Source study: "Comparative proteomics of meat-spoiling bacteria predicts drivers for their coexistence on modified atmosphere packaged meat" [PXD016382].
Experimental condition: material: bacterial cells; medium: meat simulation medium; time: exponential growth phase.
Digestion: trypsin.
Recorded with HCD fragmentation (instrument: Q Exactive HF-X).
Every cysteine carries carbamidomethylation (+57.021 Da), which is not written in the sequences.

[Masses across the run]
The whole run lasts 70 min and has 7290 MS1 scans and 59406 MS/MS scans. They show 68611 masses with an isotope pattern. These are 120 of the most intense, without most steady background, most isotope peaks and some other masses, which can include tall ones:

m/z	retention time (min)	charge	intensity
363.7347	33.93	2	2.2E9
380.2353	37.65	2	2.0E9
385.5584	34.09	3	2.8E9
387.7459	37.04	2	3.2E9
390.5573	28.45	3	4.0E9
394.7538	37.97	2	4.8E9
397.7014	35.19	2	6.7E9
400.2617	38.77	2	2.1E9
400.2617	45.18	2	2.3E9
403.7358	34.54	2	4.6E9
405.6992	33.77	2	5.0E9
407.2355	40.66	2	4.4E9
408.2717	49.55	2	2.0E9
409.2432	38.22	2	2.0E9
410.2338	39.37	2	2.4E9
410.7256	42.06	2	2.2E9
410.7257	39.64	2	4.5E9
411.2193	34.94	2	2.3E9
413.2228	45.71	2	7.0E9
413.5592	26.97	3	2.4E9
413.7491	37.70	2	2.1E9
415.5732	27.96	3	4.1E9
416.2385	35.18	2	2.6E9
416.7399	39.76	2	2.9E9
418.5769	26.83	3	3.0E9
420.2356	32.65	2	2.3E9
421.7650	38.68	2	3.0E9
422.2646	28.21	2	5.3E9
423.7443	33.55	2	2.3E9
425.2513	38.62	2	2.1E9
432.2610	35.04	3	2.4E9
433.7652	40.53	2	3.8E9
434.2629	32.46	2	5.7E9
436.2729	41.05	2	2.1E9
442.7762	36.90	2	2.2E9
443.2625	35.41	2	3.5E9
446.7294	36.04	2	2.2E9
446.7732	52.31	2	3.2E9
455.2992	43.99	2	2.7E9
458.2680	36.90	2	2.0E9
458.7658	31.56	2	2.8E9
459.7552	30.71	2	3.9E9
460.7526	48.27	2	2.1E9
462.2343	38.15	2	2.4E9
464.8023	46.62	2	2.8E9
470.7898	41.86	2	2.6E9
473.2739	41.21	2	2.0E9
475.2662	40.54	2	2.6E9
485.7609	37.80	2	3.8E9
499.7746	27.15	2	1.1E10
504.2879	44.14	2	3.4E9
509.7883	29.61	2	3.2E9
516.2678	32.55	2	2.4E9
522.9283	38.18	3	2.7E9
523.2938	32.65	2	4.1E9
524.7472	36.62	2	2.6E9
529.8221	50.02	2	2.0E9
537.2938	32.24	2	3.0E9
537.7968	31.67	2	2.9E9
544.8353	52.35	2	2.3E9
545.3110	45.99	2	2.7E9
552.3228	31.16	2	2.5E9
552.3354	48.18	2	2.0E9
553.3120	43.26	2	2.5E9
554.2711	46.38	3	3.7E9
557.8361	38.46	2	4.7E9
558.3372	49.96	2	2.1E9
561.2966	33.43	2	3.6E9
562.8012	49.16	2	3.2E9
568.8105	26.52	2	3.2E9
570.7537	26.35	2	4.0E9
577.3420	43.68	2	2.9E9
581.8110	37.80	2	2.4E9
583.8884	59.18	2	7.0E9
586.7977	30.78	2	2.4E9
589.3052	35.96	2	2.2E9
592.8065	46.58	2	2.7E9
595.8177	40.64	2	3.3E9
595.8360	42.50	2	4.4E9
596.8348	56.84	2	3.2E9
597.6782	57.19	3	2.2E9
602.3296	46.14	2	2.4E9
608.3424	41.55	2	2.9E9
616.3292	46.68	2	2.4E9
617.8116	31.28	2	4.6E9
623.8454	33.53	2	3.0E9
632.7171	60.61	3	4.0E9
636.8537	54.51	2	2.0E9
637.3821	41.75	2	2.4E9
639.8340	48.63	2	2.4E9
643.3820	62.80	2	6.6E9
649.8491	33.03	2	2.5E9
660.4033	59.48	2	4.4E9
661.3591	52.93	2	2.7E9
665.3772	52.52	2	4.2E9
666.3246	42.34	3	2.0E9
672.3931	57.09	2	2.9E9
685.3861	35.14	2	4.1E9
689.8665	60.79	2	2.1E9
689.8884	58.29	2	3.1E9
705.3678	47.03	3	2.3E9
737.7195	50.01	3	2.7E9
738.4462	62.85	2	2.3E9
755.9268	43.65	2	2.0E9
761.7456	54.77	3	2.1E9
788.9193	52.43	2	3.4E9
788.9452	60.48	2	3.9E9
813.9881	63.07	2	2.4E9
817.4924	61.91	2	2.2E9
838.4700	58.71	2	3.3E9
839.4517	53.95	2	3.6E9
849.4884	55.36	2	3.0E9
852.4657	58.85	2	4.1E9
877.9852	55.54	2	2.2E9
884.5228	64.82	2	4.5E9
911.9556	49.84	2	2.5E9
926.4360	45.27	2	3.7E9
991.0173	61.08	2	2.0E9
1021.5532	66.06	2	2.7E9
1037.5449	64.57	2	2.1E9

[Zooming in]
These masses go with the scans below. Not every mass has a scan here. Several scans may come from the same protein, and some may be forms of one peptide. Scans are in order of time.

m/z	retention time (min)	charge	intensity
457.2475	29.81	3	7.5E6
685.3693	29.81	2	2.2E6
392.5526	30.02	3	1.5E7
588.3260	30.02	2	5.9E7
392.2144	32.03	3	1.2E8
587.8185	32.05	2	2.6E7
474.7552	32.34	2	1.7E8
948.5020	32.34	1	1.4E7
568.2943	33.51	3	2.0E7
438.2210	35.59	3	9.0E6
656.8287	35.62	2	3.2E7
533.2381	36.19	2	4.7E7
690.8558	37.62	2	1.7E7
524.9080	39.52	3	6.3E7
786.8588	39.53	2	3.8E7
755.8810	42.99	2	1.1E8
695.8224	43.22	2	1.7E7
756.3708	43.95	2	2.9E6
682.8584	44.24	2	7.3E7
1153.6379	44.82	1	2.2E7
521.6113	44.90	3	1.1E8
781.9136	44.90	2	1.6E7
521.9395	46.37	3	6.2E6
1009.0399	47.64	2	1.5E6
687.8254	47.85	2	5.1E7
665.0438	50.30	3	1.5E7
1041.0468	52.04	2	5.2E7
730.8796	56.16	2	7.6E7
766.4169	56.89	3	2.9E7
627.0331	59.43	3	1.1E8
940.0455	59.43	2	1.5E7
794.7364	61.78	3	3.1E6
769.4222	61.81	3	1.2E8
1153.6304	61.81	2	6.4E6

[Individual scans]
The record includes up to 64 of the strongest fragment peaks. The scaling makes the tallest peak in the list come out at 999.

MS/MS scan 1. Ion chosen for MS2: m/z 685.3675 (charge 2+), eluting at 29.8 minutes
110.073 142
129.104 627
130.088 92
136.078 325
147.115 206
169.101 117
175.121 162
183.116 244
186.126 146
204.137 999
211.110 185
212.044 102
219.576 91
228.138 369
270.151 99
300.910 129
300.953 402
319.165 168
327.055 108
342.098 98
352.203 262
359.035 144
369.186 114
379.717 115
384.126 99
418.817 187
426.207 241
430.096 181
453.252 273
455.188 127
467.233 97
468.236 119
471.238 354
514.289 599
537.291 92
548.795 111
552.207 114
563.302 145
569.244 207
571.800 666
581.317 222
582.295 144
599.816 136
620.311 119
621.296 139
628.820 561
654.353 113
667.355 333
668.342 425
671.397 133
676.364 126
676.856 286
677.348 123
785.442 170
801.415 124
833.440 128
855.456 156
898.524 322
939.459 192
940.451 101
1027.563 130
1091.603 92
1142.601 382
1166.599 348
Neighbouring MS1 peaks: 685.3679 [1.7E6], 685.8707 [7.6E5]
Ions assigned: 204.14 y2, 571.80 y10++, 129.10 y1-H2O, 514.29 y9++, 628.82 y11++, 1142.60 y10, 228.14 b2, 1166.60 b10, 898.52 y8, 676.86 parent-NH3++, 147.12 y1, 211.11 b2-NH3, 785.44 y7, 319.17 y3, 855.46 b7, 186.13 y2-H2O, 671.40 y6, 1027.56 y9, 455.19 b4-NH3, 676.36 parent-H2O++, 468.24 b8-NH3++, 620.31 y11-NH3++, 130.09 y1-NH3
First choice: LNN[Deamidated]ELNRPVDGK
Assignment confidence: 0.99

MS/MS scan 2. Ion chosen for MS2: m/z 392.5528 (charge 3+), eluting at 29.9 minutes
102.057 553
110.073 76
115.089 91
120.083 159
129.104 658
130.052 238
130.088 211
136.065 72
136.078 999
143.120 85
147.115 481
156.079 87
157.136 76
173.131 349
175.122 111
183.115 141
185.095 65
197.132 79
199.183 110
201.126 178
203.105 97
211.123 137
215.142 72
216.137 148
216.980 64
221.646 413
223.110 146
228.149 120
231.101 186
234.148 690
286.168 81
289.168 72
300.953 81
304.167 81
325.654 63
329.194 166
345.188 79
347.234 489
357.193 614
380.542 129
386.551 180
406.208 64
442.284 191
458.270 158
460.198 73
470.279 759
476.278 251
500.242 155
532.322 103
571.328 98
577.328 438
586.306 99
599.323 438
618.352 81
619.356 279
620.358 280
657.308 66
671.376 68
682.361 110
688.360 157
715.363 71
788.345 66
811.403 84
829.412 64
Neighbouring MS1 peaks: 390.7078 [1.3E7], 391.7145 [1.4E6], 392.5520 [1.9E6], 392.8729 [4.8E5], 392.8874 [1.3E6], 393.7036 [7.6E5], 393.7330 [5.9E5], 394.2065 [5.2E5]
Ions assigned: 470.28 b4, 234.15 y2, 129.10 y1-H2O, 357.19 b3, 102.06 immonium E, 347.23 y3, 147.12 y1, 577.33 y5, 599.32 b5, 173.13 internal-IS-CO, 476.28 y4, 130.09 y1-NH3, 442.28 a4, 231.10 internal-ET, 386.55 parent-H2O+++, 201.13 internal-IS, 329.19 a3, 458.27 y4-H2O, 688.36 y6-H2O, 216.14 y2-H2O, 183.12 internal-IS-H2O, 211.12 b2-NH3, 228.15 b2, 682.36 b6-H2O, 571.33 a5, 203.11 internal-ET-CO, 811.40 b7-H2O, 289.17 y5++, 406.21 b7-H2O++, 829.41 b7
First choice: ARELETEISK
Assignment confidence: 0.99

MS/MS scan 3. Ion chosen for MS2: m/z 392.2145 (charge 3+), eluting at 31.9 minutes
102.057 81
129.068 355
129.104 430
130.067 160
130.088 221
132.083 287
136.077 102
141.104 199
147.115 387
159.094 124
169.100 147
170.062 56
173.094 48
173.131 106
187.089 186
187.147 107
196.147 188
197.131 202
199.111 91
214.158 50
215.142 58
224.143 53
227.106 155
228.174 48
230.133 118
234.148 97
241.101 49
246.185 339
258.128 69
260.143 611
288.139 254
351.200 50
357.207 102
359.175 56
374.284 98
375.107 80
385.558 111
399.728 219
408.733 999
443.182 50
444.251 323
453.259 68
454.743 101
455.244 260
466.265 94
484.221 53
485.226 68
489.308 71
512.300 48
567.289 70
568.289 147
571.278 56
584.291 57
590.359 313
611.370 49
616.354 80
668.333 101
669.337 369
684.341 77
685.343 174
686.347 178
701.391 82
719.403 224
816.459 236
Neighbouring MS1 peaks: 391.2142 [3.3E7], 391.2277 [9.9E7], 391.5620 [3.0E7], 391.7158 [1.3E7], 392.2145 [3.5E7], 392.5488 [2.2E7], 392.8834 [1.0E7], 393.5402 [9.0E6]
Ions assigned: 408.73 y7++, 260.14 a2, 129.10 y1-H2O, 147.12 y1, 246.19 y2, 444.25 y8++, 590.36 y5, 288.14 b2, 816.46 y7, 719.40 y6, 130.09 y1-NH3, 399.73 y7-H2O++, 141.10 internal-AP-CO, 227.11 internal-PE, 169.10 internal-AP, 159.09 immonium W, 230.13 internal-WA-CO, 374.28 y3, 199.11 internal-PE-CO, 701.39 y6-H2O, 102.06 immonium E, 489.31 y4, 258.13 internal-WA, 359.18 b3, 571.28 internal-PETDK, 351.20 y6-H2O++, 443.18 internal-PETD, 228.17 y2-H2O
First choice: TWAPETDKVK
Assignment confidence: 0.99

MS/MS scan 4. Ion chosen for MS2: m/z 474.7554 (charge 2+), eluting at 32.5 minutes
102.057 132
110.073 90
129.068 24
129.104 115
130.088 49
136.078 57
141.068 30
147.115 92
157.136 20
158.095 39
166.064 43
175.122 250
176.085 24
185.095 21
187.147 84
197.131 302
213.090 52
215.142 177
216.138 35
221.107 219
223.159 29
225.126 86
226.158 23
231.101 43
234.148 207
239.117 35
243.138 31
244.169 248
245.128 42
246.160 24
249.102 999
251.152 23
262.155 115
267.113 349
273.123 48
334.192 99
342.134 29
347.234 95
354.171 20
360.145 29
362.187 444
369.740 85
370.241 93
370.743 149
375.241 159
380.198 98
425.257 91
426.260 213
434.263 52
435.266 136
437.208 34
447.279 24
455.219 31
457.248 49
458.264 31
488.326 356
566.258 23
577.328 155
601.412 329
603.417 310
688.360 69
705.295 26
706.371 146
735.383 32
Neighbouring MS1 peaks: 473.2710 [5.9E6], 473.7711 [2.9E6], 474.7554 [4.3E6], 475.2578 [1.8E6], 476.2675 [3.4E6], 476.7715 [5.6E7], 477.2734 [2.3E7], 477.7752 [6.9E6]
Compared with scan 2, this peptide measures about 227.14 Da lighter. Shared peaks include scan 2's y1, y2, y3 and y5. Shifted by that mass: that scan's b4 to 243.14 (b2 here).
Ions assigned: 234.15 y2, 215.14 a2, 577.33 y5, 706.37 y6, 102.06 a1, 129.10 y1-H2O, 347.23 y3, 147.12 y1, 225.13 b2-H2O, 688.36 y6-H2O, 130.09 y1-NH3, 216.14 y2-H2O, 455.22 b4-H2O, 243.14 b2, 458.26 y4-H2O, 354.17 b3-H2O
First choice: ELETEISK
Assignment confidence: 0.99

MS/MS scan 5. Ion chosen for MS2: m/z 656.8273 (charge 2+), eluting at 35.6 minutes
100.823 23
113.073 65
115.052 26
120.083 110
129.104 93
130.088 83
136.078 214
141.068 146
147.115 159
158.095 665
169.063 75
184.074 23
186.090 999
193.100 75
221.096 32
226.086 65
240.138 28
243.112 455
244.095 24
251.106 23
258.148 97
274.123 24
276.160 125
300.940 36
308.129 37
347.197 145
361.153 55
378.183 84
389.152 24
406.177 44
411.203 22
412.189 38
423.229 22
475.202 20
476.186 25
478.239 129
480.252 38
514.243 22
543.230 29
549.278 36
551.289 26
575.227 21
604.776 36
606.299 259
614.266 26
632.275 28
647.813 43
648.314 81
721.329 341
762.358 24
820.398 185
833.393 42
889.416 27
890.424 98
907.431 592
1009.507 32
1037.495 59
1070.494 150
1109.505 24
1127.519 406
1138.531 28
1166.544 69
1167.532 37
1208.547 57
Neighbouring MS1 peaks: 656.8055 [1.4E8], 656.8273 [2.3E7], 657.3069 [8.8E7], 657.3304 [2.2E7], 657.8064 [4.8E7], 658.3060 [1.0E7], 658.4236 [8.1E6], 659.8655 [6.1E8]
Ions assigned: 147.12 y1, 276.16 y2, 120.08 immonium F, 890.42 b8, 258.15 y2-H2O, 129.10 y1-H2O, 130.09 y1-NH3, 648.31 parent-NH3++, 1166.54 b10, 1037.50 b9, 833.39 b7, 480.25 y4, 551.29 y5, 762.36 b6, 423.23 y3, 514.24 b4
First choice: NRNETFAGFEK
Assignment confidence: 0.99
Probable co-eluting peptide: NAGYSVDGAMAEK/2 at m/z 656.80, with 186.09 b2, 243.11 b3, 347.20 y3, 406.18 b4, 478.24 y4, 549.28 y5, 606.30 y6, 721.33 y7, 820.40 y8, 907.43 y9, 1070.49 y10, 1127.52 y11

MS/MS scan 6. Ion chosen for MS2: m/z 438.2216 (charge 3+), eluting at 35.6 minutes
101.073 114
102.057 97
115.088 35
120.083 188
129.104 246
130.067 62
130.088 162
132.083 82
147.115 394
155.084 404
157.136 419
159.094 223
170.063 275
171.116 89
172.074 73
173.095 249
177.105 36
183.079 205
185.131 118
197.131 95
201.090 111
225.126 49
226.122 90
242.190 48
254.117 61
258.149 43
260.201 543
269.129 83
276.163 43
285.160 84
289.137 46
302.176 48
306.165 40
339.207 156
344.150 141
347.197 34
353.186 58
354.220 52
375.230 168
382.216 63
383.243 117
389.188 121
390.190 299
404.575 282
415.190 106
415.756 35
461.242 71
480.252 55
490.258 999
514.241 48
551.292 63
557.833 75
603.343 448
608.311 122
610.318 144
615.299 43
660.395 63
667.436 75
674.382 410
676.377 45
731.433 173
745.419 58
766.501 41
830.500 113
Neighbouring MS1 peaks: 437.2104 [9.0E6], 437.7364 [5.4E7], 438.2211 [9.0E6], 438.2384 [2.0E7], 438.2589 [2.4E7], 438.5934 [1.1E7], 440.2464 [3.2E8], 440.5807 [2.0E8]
The same neutral mass as scan 5, in a different charge state and at about the same time. Recurring here: that scan's b4, y1, y4 and y5.
Ions assigned: 147.12 y1, 120.08 immonium F, 130.09 y1-NH3, 551.29 y5, 130.07 y2-NH3++, 480.25 y4, 514.24 b4, 258.15 y2-H2O
First choice: NRNETFAGFEK
Assignment confidence: 0.90

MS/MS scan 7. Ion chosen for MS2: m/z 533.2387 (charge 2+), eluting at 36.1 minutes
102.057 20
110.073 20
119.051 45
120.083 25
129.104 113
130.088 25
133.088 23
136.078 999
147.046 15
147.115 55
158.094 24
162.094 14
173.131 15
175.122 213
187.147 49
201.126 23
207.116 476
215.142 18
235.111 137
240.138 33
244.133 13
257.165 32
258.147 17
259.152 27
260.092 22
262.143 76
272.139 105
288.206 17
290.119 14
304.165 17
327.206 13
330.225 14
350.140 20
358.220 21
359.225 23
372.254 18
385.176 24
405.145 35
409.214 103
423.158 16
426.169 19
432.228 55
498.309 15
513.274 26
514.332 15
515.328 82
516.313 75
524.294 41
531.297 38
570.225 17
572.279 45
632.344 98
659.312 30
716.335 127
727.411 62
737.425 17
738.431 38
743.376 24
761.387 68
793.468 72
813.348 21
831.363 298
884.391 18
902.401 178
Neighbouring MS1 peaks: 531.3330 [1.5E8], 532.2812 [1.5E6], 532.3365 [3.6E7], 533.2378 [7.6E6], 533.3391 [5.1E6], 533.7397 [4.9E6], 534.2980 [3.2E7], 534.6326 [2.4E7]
Ions assigned: 136.08 immonium Y, 207.12 a2, 831.36 y7, 902.40 y8, 235.11 b2, 716.34 y6, 129.10 y1-H2O, 409.21 y3, 262.14 y2, 147.12 y1, 572.28 y4, 659.31 y5, 120.08 immonium F, 130.09 y1-NH3, 260.09 internal-DGS, 813.35 y7-H2O, 350.14 b3, 426.17 internal-YFD, 884.39 y8-H2O, 423.16 internal-DGSY, 244.13 y2-H2O
First choice: YADGSYFDK
Assignment confidence: 0.99

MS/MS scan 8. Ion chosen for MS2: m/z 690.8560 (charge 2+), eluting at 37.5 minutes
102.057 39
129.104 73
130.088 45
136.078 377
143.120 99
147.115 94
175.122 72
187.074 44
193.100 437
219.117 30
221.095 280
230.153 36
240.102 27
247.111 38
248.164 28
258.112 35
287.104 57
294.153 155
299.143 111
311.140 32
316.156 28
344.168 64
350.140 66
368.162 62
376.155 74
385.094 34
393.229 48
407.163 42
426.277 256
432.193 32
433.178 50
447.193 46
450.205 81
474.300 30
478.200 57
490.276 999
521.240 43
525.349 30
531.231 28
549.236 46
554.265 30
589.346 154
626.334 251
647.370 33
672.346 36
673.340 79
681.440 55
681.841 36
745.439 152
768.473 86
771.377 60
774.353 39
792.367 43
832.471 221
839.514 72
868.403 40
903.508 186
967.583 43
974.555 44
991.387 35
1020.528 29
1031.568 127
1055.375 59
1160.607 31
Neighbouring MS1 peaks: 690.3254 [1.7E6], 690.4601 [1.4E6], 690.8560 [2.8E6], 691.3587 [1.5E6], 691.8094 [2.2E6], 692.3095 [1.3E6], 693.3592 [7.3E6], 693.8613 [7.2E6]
Ions assigned: 490.28 y4, 193.10 a2, 136.08 immonium Y, 221.10 b2, 426.28 y4-CH4SO, 832.47 y8, 903.51 y9, 294.15 y2, 589.35 y5, 745.44 y7, 1031.57 y11, 147.12 y1, 768.47 y8-CH4SO, 450.21 a5, 129.10 y1-H2O, 839.51 y9-CH4SO, 350.14 b3, 344.17 internal-PVM[Oxidation], 478.20 b5, 681.44 y7-CH4SO, 549.24 b6, 130.09 y1-NH3, 974.56 y10, 187.07 internal-EG, 521.24 a6, 792.37 b9, 407.16 b4, 102.06 immonium E, 774.35 b9-H2O, 230.15 y2-CH4SO, 258.11 internal-EGA, 1160.61 y12, 525.35 y5-CH4SO, 531.23 b6-H2O, 240.10 internal-EGA-H2O
First choice: GYEGAASGVVPVM[Oxidation]K
Assignment confidence: 0.99

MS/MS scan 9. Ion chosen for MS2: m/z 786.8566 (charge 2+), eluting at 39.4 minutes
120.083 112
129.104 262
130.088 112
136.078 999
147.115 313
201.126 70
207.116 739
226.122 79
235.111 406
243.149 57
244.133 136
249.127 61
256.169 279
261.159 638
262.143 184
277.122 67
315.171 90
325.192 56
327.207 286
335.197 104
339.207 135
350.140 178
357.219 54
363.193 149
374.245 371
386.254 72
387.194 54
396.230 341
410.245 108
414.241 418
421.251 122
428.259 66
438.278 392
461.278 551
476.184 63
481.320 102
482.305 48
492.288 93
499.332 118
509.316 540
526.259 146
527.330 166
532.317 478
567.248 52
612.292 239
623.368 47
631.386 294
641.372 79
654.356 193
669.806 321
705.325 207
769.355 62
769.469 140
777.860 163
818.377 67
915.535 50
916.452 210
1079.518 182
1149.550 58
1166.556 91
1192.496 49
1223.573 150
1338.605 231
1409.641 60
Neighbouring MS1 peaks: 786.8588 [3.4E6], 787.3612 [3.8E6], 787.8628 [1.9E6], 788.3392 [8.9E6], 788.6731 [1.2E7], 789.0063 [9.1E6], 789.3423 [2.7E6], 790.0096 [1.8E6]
Relative to scan 7, this peptide measures about 507.24 Da heavier. The peaks in common include that scan's b2, b3, y1 and y2. Shifted by that mass: that scan's y3 to 916.45 (y7 here), y4 to 1079.52 (y8 here), y5 to 1166.56 (y9 here), y6 to 1223.57 (y10 here), y7 to 1338.61 (y11 here).
Ions assigned: 136.08 immonium Y, 207.12 a2, 235.11 b2, 669.81 y11++, 147.12 y1, 129.10 y1-H2O, 612.29 y10++, 1338.61 y11, 916.45 y7, 705.33 y12++, 654.36 y5, 262.14 y2, 1079.52 y8, 350.14 b3, 777.86 parent-H2O++, 1223.57 y10, 363.19 y3, 526.26 y4, 244.13 y2-H2O, 120.08 immonium F, 130.09 y1-NH3, 1166.56 y9, 476.18 b5-H2O, 1409.64 y12
First choice: YADGSYFDKYTDK
Assignment confidence: 0.99

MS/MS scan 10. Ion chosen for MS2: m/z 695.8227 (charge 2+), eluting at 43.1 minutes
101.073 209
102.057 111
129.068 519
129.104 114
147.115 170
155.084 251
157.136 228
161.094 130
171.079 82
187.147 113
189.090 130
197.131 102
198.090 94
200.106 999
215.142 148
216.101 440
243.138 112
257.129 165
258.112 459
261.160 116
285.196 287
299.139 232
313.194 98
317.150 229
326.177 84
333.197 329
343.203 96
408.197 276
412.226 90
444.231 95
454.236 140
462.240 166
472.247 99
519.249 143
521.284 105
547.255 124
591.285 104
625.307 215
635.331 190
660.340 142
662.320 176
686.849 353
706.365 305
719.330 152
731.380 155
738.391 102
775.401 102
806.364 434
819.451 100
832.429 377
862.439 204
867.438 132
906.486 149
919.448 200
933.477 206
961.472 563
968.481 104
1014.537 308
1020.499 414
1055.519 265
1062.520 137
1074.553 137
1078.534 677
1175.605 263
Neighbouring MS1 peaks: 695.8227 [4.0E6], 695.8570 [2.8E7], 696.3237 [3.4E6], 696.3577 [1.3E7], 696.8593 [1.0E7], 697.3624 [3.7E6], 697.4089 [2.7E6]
Ions assigned: 333.20 y2, 1055.52 y8, 625.31 y4, 147.12 y1, 462.24 y3, 867.44 y6, 161.09 a2, 189.09 b2, 129.10 y1-H2O, 102.06 immonium E, 968.48 y7, 738.39 y5, 444.23 y3-H2O, 171.08 b2-H2O
First choice: STM[Oxidation]STEIYEWK
Assignment confidence: 0.90
Probable co-eluting peptide: GAEITISAEGADEK/2 at m/z 695.85, with 129.07 b2, 258.11 b3, 472.25 b5, 519.25 y5, 719.33 y7, 806.36 y8, 919.45 y9, 1020.50 y10

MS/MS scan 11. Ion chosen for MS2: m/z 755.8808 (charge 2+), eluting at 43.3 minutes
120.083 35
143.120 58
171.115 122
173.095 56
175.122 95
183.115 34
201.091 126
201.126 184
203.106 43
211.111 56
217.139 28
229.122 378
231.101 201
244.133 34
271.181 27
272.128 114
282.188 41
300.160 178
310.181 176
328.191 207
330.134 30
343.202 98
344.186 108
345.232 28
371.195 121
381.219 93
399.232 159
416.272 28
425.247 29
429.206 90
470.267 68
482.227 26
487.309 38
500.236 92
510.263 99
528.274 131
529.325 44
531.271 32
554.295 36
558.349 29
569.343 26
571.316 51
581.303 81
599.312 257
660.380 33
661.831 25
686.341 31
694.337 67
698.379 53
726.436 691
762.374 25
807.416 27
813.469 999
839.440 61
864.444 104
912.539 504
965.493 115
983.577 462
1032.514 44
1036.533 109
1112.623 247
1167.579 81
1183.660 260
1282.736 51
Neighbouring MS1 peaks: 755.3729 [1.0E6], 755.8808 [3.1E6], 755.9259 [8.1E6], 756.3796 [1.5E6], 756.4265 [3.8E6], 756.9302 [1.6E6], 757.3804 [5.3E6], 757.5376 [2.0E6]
Ions assigned: 231.10 b2, 965.49 y8, 1036.53 y9, 344.19 b3, 864.44 y7, 175.12 y1, 1167.58 y10, 694.34 y5, 203.11 a2, 531.27 y4, 807.42 y6
First choice: TEIMATGLYNQNR
Assignment confidence: 0.90
Probable co-eluting peptide: EVVAEAVSPAAAAAVR/2 at m/z 755.93, with 229.12 b2, 328.19 b3, 345.23 y3, 399.23 b4, 487.31 y5, 528.27 b5, 599.31 b6, 698.38 b7, 726.44 y8, 813.47 y9, 912.54 y10, 983.58 y11, 1112.62 y12, 1183.66 y13, 1282.74 y14

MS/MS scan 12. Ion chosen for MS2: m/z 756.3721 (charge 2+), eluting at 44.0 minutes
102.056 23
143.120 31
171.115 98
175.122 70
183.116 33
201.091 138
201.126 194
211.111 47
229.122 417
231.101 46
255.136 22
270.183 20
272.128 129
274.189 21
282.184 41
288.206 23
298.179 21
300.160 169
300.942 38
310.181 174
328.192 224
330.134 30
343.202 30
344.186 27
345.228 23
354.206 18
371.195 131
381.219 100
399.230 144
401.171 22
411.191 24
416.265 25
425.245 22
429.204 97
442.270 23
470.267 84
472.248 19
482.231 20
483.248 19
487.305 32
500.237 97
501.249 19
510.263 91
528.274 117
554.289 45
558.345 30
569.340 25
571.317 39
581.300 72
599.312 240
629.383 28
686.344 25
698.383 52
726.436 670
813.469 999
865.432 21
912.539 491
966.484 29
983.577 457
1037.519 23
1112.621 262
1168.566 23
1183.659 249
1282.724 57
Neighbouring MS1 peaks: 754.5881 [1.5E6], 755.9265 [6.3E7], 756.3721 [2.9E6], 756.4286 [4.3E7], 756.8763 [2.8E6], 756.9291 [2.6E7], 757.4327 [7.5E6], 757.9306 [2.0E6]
Ions assigned: nothing assigned
First choice: no peptide assigned

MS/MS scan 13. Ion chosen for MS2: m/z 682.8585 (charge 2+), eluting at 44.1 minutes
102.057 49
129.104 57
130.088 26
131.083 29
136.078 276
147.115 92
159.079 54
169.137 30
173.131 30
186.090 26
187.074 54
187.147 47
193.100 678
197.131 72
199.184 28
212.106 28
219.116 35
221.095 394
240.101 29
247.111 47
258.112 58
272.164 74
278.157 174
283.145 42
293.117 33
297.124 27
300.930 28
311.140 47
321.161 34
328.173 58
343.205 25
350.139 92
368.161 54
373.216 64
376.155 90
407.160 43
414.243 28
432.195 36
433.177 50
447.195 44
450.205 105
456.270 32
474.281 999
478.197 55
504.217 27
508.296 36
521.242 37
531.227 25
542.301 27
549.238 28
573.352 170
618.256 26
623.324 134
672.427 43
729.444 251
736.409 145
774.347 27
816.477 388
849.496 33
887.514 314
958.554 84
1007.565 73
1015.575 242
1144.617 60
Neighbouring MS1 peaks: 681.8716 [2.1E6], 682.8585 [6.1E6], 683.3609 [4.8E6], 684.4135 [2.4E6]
Compared with scan 8, this peptide measures about 15.99 Da lighter. The peaks in common include that scan's b2, b3, b4, b5, b6 and y1. Shifted by that mass: that scan's y2 to 278.16, y4 to 474.28, y5 to 573.35, y7 to 729.44, y8 to 816.48.
Ions assigned: 474.28 y4, 193.10 a2, 221.10 b2, 816.48 y8, 887.51 y9, 136.08 immonium Y, 729.44 y7, 1015.58 y11, 278.16 y2, 573.35 y5, 450.21 a5, 350.14 b3, 147.12 y1, 958.55 y10, 197.13 internal-VP, 1144.62 y12, 258.11 internal-EGA, 328.17 internal-PVM, 129.10 y1-H2O, 478.20 b5, 187.07 internal-EG, 159.08 internal-AS, 102.06 immonium E, 407.16 b4, 672.43 y6, 521.24 a6, 508.30 y11++, 293.12 internal-YE, 456.27 y4-H2O, 169.14 internal-VP-CO, 131.08 internal-AS-CO, 240.10 internal-EGA-H2O, 549.24 b6, 774.35 b9-H2O, 618.26 b7-H2O, 130.09 y1-NH3, 531.23 b6-H2O, 343.21 internal-SGVV
First choice: GYEGAASGVVPVMK
Assignment confidence: 0.99

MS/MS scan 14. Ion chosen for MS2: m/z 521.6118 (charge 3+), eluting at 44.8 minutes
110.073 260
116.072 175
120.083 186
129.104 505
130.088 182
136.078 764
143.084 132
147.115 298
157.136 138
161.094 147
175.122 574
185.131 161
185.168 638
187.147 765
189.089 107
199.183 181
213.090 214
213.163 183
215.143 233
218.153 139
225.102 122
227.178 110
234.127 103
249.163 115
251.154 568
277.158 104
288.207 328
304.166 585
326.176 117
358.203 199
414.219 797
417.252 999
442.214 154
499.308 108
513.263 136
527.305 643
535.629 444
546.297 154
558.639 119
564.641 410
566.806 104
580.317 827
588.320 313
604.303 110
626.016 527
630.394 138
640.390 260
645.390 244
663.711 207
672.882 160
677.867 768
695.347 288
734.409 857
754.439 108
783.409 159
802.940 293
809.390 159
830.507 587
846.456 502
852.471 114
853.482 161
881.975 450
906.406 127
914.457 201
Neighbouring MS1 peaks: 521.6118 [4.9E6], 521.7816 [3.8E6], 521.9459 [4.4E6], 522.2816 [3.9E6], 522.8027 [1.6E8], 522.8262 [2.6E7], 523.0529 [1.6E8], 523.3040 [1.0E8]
Ions assigned: 417.25 y3, 580.32 y4, 414.22 b3, 136.08 immonium Y, 527.31 b4, 304.17 y2, 175.12 y1, 251.15 b2, 695.35 y5, 110.07 immonium H, 640.39 b5, 809.39 y6, 906.41 y7-NH3, 754.44 b6, 499.31 a4
First choice: LHYLINNDYIER
Assignment confidence: 0.99

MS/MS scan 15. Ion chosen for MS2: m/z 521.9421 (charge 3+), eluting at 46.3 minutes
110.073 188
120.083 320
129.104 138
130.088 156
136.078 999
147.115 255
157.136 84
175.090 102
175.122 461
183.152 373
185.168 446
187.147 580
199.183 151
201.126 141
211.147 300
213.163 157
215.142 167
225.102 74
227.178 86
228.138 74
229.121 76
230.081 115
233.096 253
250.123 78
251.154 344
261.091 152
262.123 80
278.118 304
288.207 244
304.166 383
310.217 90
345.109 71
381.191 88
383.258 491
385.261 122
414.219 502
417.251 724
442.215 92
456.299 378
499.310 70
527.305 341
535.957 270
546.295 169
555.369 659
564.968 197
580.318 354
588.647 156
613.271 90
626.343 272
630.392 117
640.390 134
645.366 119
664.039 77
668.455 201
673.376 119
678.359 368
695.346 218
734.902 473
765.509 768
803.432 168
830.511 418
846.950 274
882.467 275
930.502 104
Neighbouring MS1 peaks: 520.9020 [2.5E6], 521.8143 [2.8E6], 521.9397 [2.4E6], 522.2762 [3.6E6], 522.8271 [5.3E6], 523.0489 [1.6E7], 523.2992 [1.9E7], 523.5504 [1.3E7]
Ions assigned: 136.08 immonium Y, 417.25 y3, 414.22 b3, 175.12 y1, 304.17 y2, 580.32 y4, 251.15 b2, 527.31 b4, 695.35 y5, 110.07 immonium H, 640.39 b5, 499.31 a4
First choice: LHYLINNDYIER with an M+1 precursor
Assignment confidence: 0.40
Competing matches: LHYLINN[Deamidated]DYIER (prob. 0.25); LHYLIN[Deamidated]NDYIER (prob. 0.20)

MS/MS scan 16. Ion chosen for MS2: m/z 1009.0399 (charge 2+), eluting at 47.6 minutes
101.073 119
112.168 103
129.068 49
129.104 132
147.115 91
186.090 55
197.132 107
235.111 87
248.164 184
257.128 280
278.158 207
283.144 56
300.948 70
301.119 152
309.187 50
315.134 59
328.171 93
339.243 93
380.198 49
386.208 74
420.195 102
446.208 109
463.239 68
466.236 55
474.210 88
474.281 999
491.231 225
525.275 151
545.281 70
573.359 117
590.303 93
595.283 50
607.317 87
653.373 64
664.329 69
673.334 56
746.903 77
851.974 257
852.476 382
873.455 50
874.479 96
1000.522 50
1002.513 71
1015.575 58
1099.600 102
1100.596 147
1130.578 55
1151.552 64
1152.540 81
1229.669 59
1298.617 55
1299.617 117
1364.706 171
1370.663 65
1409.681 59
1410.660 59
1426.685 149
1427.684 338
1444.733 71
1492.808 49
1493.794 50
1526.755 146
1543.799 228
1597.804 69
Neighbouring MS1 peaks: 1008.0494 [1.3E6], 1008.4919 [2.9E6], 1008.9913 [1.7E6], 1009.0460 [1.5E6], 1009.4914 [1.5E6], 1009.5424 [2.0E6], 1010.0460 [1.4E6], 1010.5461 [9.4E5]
Relative to scan 13, this peptide measures about 652.36 Da heavier. Shared peaks include that scan's y1, y2, y4, y5 and y11. Moved by the same mass: scan 13's b2 to 873.46 (b9 here), b3 to 1002.51 (b10 here), b5 to 1130.58 (b12 here).
Ions assigned: 474.28 y4, 852.48 y17++ iso1, 851.97 y17++, 1543.80 b17, 278.16 y2, 1364.71 y14, 525.28 b6, 1526.76 b17-NH3, 129.10 y1-H2O, 101.07 internal-AG-CO, 573.36 y5, 197.13 internal-VP, 339.24 internal-PIK, 147.12 y1, 746.90 y15++, 1444.73 b16, 1002.51 b10, 664.33 b15-H2O++, 653.37 b7, 315.13 b4, 1015.58 y11, 673.33 b15++, 1130.58 b12, 1000.52 parent-NH3++, 873.46 b9, 1492.81 y15, 129.07 internal-AG
First choice: AAGDPIKGYEGAASGVVPVMK
Assignment confidence: 0.99

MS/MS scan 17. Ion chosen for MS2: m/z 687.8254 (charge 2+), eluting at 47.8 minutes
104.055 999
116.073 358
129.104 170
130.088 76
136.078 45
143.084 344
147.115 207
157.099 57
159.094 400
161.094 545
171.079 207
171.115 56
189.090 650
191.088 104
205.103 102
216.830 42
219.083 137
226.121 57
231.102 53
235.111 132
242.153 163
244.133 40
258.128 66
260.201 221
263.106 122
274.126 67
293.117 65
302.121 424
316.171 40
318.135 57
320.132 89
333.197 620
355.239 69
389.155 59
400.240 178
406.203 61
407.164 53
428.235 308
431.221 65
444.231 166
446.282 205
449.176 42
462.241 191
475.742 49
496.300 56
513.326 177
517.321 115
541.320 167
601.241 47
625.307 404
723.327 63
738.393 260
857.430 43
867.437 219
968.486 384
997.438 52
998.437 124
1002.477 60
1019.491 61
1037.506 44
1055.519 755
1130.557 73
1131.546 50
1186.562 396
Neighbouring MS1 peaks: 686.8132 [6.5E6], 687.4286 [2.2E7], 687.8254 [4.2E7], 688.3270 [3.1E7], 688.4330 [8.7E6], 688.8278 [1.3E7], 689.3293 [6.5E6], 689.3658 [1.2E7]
Against scan 10, this peptide measures about 15.99 Da lighter. Recurring here: that scan's y1, y2, y3, y4, y5, y6, y7 and y8.
Ions assigned: 104.06 immonium M, 1055.52 y8, 189.09 b2, 333.20 y2, 161.09 a2, 302.12 b3-H2O, 625.31 y4, 159.09 immonium W, 1186.56 y9, 968.49 y7, 738.39 y5, 867.44 y6, 171.08 b2-H2O, 147.12 y1, 462.24 y3, 129.10 y1-H2O, 444.23 y3-H2O, 219.08 internal-MS, 191.09 internal-MS-CO, 320.13 b3, 130.09 y1-NH3, 293.12 internal-YE, 431.22 internal-STEI, 406.20 internal-EIY, 389.16 b4-H2O, 318.14 internal-STE, 231.10 internal-TE, 407.16 b4, 475.74 y7-H2O++, 136.08 immonium Y, 1037.51 y8-H2O, 449.18 internal-MSTE, 316.17 y2-NH3
First choice: STMSTEIYEWK
Assignment confidence: 0.99

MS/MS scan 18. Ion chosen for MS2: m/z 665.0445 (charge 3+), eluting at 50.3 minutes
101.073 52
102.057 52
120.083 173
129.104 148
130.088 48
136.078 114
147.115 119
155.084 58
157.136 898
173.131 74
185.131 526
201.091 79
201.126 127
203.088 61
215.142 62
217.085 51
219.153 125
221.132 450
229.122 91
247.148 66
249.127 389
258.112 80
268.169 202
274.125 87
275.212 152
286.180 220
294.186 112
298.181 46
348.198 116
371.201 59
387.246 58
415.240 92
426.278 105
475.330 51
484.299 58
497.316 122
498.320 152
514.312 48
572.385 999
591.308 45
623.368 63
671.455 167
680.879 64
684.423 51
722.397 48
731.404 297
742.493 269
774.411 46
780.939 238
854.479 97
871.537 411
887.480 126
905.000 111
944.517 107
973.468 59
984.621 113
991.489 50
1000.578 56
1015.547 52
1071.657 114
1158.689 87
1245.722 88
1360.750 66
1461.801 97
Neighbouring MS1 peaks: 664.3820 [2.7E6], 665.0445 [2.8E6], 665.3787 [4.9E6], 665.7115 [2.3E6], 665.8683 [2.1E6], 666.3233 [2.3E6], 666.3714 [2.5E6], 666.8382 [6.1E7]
Ions assigned: 572.39 y5, 157.14 a2, 185.13 b2, 221.13 internal-TF-CO, 871.54 y8, 249.13 internal-TF, 731.40 y14++, 742.49 y7, 780.94 y15++, 286.18 b3, 268.17 b3-H2O, 120.08 immonium F, 671.46 y6, 275.21 y2, 129.10 y1-H2O, 201.13 internal-VT, 219.15 internal-FV-CO, 147.12 y1, 348.20 internal-TFV, 1071.66 y10, 984.62 y9, 905.00 y17++, 426.28 internal-PSIK, 854.48 y16++, 1461.80 y14, 415.24 b4-H2O, 1245.72 y12, 1158.69 y11, 201.09 internal-EA, 173.13 internal-VT-CO, 247.15 internal-FV, 1360.75 y13, 680.88 y13++, 623.37 y12++, 215.14 internal-LT, 484.30 y9-NH3++, 102.06 immonium E, 217.09 internal-TD, 475.33 y4, 991.49 b10-H2O, 130.09 y1-NH3, 722.40 y14-H2O++, 514.31 b5-H2O, 298.18 internal-PSI
First choice: ALTFVTDSSSIEAVPSIKK
Assignment confidence: 0.99

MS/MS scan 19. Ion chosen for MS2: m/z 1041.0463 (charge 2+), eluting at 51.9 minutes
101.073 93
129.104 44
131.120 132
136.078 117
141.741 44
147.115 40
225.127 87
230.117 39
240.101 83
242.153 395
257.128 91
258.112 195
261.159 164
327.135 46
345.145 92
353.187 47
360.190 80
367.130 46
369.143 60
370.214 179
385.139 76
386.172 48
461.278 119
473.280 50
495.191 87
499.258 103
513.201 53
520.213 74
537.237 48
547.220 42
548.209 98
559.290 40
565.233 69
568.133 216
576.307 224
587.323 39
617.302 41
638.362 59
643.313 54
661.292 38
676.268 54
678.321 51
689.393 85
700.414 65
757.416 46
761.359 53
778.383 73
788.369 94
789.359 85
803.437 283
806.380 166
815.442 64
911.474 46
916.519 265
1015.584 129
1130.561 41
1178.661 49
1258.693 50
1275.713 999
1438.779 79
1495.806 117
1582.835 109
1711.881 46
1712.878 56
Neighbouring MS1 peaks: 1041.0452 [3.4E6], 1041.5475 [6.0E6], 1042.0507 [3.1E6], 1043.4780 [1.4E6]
Ions assigned: 1275.71 y11, 242.15 b2, 803.44 y7, 916.52 y8, 576.31 y5, 258.11 internal-QE, 370.21 b3, 806.38 b7, 261.16 y2, 1015.58 y9, 461.28 y4, 136.08 immonium Y, 1495.81 y13, 1582.84 y14, 499.26 b4, 788.37 b7-H2O, 101.07 immonium Q, 345.15 internal-QES, 257.13 internal-QQ, 225.13 b2-NH3, 689.39 y6, 789.36 b7-NH3, 240.10 internal-QE-H2O, 1438.78 y12, 778.38 a7, 700.41 internal-PYVINI, 638.36 y11++, 1712.88 y15 iso1, 643.31 b6, 473.28 internal-PYVI, 1258.69 y11-NH3, 1178.66 y10, 386.17 internal-QQE, 353.19 b3-NH3, 327.14 internal-QES-H2O, 911.47 y16-H2O++, 1711.88 y15, 129.10 y1-H2O, 147.12 y1, 230.12 internal-QE-CO, 587.32 internal-PYVIN
First choice: LQQESGYPYVINIDTVNK
Assignment confidence: 0.99

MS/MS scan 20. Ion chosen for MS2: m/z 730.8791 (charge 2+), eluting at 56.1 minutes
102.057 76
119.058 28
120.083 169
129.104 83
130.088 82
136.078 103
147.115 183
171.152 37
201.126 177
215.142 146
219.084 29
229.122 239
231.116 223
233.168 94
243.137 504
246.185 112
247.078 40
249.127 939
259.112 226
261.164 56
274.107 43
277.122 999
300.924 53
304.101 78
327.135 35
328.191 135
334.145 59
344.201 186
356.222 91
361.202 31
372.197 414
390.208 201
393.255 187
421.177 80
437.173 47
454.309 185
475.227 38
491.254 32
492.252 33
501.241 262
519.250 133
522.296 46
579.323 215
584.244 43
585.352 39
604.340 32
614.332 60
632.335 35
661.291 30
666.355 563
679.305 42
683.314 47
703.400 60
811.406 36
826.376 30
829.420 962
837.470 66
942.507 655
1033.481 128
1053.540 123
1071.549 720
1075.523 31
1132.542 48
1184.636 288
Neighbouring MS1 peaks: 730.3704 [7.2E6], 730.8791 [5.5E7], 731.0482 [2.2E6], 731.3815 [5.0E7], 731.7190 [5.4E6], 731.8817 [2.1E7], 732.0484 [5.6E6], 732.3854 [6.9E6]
Ions assigned: 277.12 b2, 829.42 y7, 249.13 a2, 1071.55 y9, 942.51 y8, 666.36 y6, 243.14 internal-IE, 372.20 b3-H2O, 1184.64 y10, 501.24 b4-H2O, 259.11 b2-H2O, 579.32 y5, 390.21 b3, 393.26 y3, 147.12 y1, 120.08 immonium F, 215.14 internal-IE-CO, 519.25 b4, 1053.54 y9-H2O, 246.19 y2, 136.08 immonium Y, 233.17 internal-FI-CO, 356.22 internal-IEL, 129.10 y1-H2O, 130.09 y1-NH3, 421.18 internal-SGEF, 102.06 a1, 614.33 b5-H2O, 334.15 internal-GEF, 261.16 internal-FI, 437.17 internal-YSGE, 522.30 y4, 274.11 internal-SGE, 811.41 y7-H2O, 632.34 b5, 491.25 a4, 604.34 a5
First choice: EFIELYSGEFVK
Assignment confidence: 0.99
Probable co-eluting peptide: DIVVSMDDMPPLK/2 at m/z 730.37, with 229.12 b2, 328.19 b3, 454.31 y4, 585.35 y5, 1033.48 y9

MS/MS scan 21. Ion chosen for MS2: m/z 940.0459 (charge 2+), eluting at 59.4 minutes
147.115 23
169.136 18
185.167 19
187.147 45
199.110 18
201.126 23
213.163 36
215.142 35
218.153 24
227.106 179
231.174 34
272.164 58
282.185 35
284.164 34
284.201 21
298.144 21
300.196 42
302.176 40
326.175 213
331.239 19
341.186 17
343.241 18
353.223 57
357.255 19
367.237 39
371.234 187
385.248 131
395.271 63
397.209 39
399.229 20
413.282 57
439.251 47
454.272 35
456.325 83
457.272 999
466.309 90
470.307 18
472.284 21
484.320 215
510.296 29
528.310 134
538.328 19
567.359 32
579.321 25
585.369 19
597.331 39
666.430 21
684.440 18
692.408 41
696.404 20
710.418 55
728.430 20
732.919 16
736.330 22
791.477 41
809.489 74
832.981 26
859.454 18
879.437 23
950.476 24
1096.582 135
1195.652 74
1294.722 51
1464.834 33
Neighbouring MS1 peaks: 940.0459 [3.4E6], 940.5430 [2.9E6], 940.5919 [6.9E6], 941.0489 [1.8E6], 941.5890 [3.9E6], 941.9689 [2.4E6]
Ions assigned: 1096.58 y9, 1195.65 y10, 1294.72 y11, 187.15 a2, 302.18 b3, 215.14 b2, 454.27 b5-H2O, 284.16 b3-H2O, 1464.83 y13, 567.36 b6-H2O, 832.98 y15++, 218.15 y2, 201.13 y2-NH3, 147.12 y1, 472.28 b5, 666.43 b7-H2O, 585.37 b6, 331.24 y3, 684.44 b7, 732.92 y13++
First choice: TLSLGLVVPDKFYDLAK
Assignment confidence: 0.99

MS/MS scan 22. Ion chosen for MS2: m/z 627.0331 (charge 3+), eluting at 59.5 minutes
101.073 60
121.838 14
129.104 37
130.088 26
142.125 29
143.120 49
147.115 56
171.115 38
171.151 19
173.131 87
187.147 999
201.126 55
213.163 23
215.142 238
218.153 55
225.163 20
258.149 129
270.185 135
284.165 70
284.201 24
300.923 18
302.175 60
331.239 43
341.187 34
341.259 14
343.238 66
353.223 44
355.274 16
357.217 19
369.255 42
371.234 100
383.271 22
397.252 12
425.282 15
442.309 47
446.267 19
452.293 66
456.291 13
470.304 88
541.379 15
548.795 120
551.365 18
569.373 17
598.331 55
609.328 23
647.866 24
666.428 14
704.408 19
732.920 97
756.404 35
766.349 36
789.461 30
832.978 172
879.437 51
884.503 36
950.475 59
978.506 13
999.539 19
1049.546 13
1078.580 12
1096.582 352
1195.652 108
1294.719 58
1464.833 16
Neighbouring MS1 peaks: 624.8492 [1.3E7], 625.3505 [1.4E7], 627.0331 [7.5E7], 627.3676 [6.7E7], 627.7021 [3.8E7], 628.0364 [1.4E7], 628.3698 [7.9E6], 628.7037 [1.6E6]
Same neutral mass as scan 21, at another charge and at about the same time. Recurring here: that scan's y2, y3, y9, y10, y11, y13, y13++ and y15++.
Ions assigned: 187.15 a2, 1096.58 y9, 215.14 b2, 832.98 y15++, 270.19 internal-GLV, 258.15 internal-SLG, 548.80 y9++, 1195.65 y10, 371.23 internal-LSLG, 732.92 y13++, 284.17 b3-H2O, 302.18 b3, 1294.72 y11, 147.12 y1, 218.15 y2, 201.13 y2-NH3, 598.33 y10++, 143.12 internal-LG-CO, 331.24 y3, 369.26 internal-GLVV, 171.12 internal-LG, 129.10 y1-H2O, 884.50 y7, 766.35 internal-PDKFYD, 756.40 y6, 341.19 internal-PDK, 789.46 y14++, 130.09 y1-NH3, 647.87 y11++, 284.20 internal-LGL, 213.16 internal-LV, 609.33 y5, 383.27 internal-LGLV, 704.41 y12++, 446.27 y4, 1464.83 y13, 666.43 b7-H2O, 1078.58 y9-H2O, 397.25 b4-H2O
First choice: TLSLGLVVPDKFYDLAK
Assignment confidence: 0.99

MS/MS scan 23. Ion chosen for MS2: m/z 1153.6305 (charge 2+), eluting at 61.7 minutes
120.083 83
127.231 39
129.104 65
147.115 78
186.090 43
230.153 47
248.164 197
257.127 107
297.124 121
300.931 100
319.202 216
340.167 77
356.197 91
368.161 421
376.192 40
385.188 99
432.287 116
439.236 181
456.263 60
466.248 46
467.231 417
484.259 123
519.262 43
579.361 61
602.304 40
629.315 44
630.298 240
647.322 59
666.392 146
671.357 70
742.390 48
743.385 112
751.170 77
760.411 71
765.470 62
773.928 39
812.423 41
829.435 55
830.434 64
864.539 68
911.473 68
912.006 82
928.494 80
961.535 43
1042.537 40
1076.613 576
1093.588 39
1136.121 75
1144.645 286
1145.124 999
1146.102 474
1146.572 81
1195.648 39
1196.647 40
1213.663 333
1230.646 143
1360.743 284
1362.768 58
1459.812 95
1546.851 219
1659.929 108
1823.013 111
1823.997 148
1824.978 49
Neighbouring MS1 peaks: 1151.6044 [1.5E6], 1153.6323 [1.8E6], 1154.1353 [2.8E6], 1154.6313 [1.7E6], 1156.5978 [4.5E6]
Ions assigned: 1145.12 parent-NH3++, 1076.61 y10, 368.16 b5-NH3, 467.23 b6-NH3, 1213.66 y11, 1360.74 y12, 630.30 b7-NH3, 1546.85 y14, 319.20 y3, 248.16 y2, 666.39 y6, 1230.65 b12, 484.26 b6, 297.12 b4-NH3, 432.29 y4, 743.39 b8-NH3, 1823.01 y16, 1659.93 y15, 257.13 b3, 385.19 b5, 1459.81 y13, 120.08 immonium F, 912.01 y16++, 928.49 b10-H2O, 147.12 y1, 760.41 b8, 864.54 y8, 129.10 y1-H2O, 765.47 y7, 579.36 y5, 456.26 a6, 647.32 b7, 829.44 b9-H2O, 742.39 b8-H2O, 230.15 y2-H2O, 466.25 b6-H2O, 629.32 b7-H2O, 186.09 b2, 961.54 y17++, 812.42 b16-NH3++, 1196.65 y11-NH3, 1093.59 b11, 773.93 y14++
First choice: QGAGAVYLSVFHPDVVSFLATK
Assignment confidence: 0.99

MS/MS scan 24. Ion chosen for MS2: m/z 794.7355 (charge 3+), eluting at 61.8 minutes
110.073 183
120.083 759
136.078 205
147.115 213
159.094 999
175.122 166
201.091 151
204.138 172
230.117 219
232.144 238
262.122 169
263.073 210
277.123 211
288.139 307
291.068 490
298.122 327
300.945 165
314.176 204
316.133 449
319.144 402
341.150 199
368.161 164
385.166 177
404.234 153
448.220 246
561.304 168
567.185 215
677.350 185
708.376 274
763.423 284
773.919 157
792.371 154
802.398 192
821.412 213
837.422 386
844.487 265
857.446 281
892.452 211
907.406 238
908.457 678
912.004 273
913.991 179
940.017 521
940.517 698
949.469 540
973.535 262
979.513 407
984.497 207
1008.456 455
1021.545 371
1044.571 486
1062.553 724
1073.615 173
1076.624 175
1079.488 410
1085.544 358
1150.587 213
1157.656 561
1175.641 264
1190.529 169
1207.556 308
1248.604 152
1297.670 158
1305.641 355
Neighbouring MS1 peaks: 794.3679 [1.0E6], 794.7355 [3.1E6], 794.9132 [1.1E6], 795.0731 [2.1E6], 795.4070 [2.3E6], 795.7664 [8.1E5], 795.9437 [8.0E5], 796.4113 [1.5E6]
Ions assigned: 120.08 immonium F, 1062.55 b9, 949.47 b8, 1008.46 y9, 1079.49 y10, 1207.56 y11, 1175.64 b10, 907.41 y8, 232.14 y2, 802.40 b7, 677.35 y6, 1190.53 y11-NH3, 175.12 y1, 792.37 y7
First choice: RGELVSCFLIQATDDMNSIGR
Assignment confidence: 0.99
Probable co-eluting peptide: FNGILAEGAEVIEVK/2 at m/z 794.94, with 147.12 y1, 262.12 b2, 319.14 b3, 844.49 y8, 973.54 y9, 1044.57 y10, 1157.66 y11

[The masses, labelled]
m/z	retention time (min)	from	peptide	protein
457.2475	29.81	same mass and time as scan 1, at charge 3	LNN[Deamidated]ELNRPVDGK	Ribonucleoside-diphosphate reductase (A0A1D2L5W9)
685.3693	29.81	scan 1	LNN[Deamidated]ELNRPVDGK	Ribonucleoside-diphosphate reductase (A0A1D2L5W9)
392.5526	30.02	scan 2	ARELETEISK	Ribonucleoside-diphosphate reductase (A0A1D2L5W9)
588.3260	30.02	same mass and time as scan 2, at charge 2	ARELETEISK	Ribonucleoside-diphosphate reductase (A0A1D2L5W9)
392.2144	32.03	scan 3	TWAPETDKVK	Ribonucleoside-diphosphate reductase (A0A1D2L5W9)
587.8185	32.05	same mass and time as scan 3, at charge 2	TWAPETDKVK	Ribonucleoside-diphosphate reductase (A0A1D2L5W9)
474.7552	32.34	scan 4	ELETEISK	Ribonucleoside-diphosphate reductase (A0A1D2L5W9)
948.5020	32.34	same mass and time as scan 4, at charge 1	ELETEISK	Ribonucleoside-diphosphate reductase (A0A1D2L5W9)
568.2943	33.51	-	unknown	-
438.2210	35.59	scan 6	NRNETFAGFEK	Ribonucleoside-diphosphate reductase (A0A1D2L5W9)
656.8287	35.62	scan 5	NRNETFAGFEK	Ribonucleoside-diphosphate reductase (A0A1D2L5W9)
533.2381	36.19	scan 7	YADGSYFDK	Ribonucleoside-diphosphate reductase (A0A1D2L5W9)
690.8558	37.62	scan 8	GYEGAASGVVPVM[Oxidation]K	Ribonucleoside-diphosphate reductase (A0A1D2L5W9)
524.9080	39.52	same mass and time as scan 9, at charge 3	YADGSYFDKYTDK	Ribonucleoside-diphosphate reductase (A0A1D2L5W9)
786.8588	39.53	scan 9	YADGSYFDKYTDK	Ribonucleoside-diphosphate reductase (A0A1D2L5W9)
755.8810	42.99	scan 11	TEIMATGLYNQNR	Ribonucleoside-diphosphate reductase (A0A1D2L5W9)
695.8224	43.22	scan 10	STM[Oxidation]STEIYEWK	Ribonucleoside-diphosphate reductase (A0A1D2L5W9)
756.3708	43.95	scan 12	unknown	-
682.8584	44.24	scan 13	GYEGAASGVVPVMK	Ribonucleoside-diphosphate reductase (A0A1D2L5W9)
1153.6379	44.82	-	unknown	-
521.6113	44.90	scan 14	LHYLINNDYIER	Ribonucleoside-diphosphate reductase (A0A1D2L5W9)
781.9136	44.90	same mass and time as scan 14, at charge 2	LHYLINNDYIER	Ribonucleoside-diphosphate reductase (A0A1D2L5W9)
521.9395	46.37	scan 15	LHYLINNDYIER with an M+1 precursor (modification uncertain)	Ribonucleoside-diphosphate reductase (A0A1D2L5W9)
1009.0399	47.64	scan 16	AAGDPIKGYEGAASGVVPVMK	Ribonucleoside-diphosphate reductase (A0A1D2L5W9)
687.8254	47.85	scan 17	STMSTEIYEWK	Ribonucleoside-diphosphate reductase (A0A1D2L5W9)
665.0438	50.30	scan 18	ALTFVTDSSSIEAVPSIKK	Ribonucleoside-diphosphate reductase (A0A1D2L5W9)
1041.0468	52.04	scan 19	LQQESGYPYVINIDTVNK	Ribonucleoside-diphosphate reductase (A0A1D2L5W9)
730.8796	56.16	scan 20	EFIELYSGEFVK	Ribonucleoside-diphosphate reductase (A0A1D2L5W9)
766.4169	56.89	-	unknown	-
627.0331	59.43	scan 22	TLSLGLVVPDKFYDLAK	Ribonucleoside-diphosphate reductase (A0A1D2L5W9)
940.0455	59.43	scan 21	TLSLGLVVPDKFYDLAK	Ribonucleoside-diphosphate reductase (A0A1D2L5W9)
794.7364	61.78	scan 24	RGELVSCFLIQATDDMNSIGR	Ribonucleoside-diphosphate reductase (A0A1D2L5W9)
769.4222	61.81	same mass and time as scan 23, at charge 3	QGAGAVYLSVFHPDVVSFLATK	Ribonucleoside-diphosphate reductase (A0A1D2L5W9)
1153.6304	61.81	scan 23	QGAGAVYLSVFHPDVVSFLATK	Ribonucleoside-diphosphate reductase (A0A1D2L5W9)

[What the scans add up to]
- Scans 1, 2, 3, 4, 5, 6, 7, 8, 9, 10, 11, 13, 14, 15, 16, 17, 18, 19, 20, 21, 22, 23 and 24: 18 peptides of Ribonucleoside-diphosphate reductase (CNY62_10775, A0A1D2L5W9). These scans cover residues 21-32, 64-87, 173-193, 217-237, 253-274, 286-302, 348-375, 442-460, 516-526, 529-551, 570-582 and 668-678 of its 726 residues.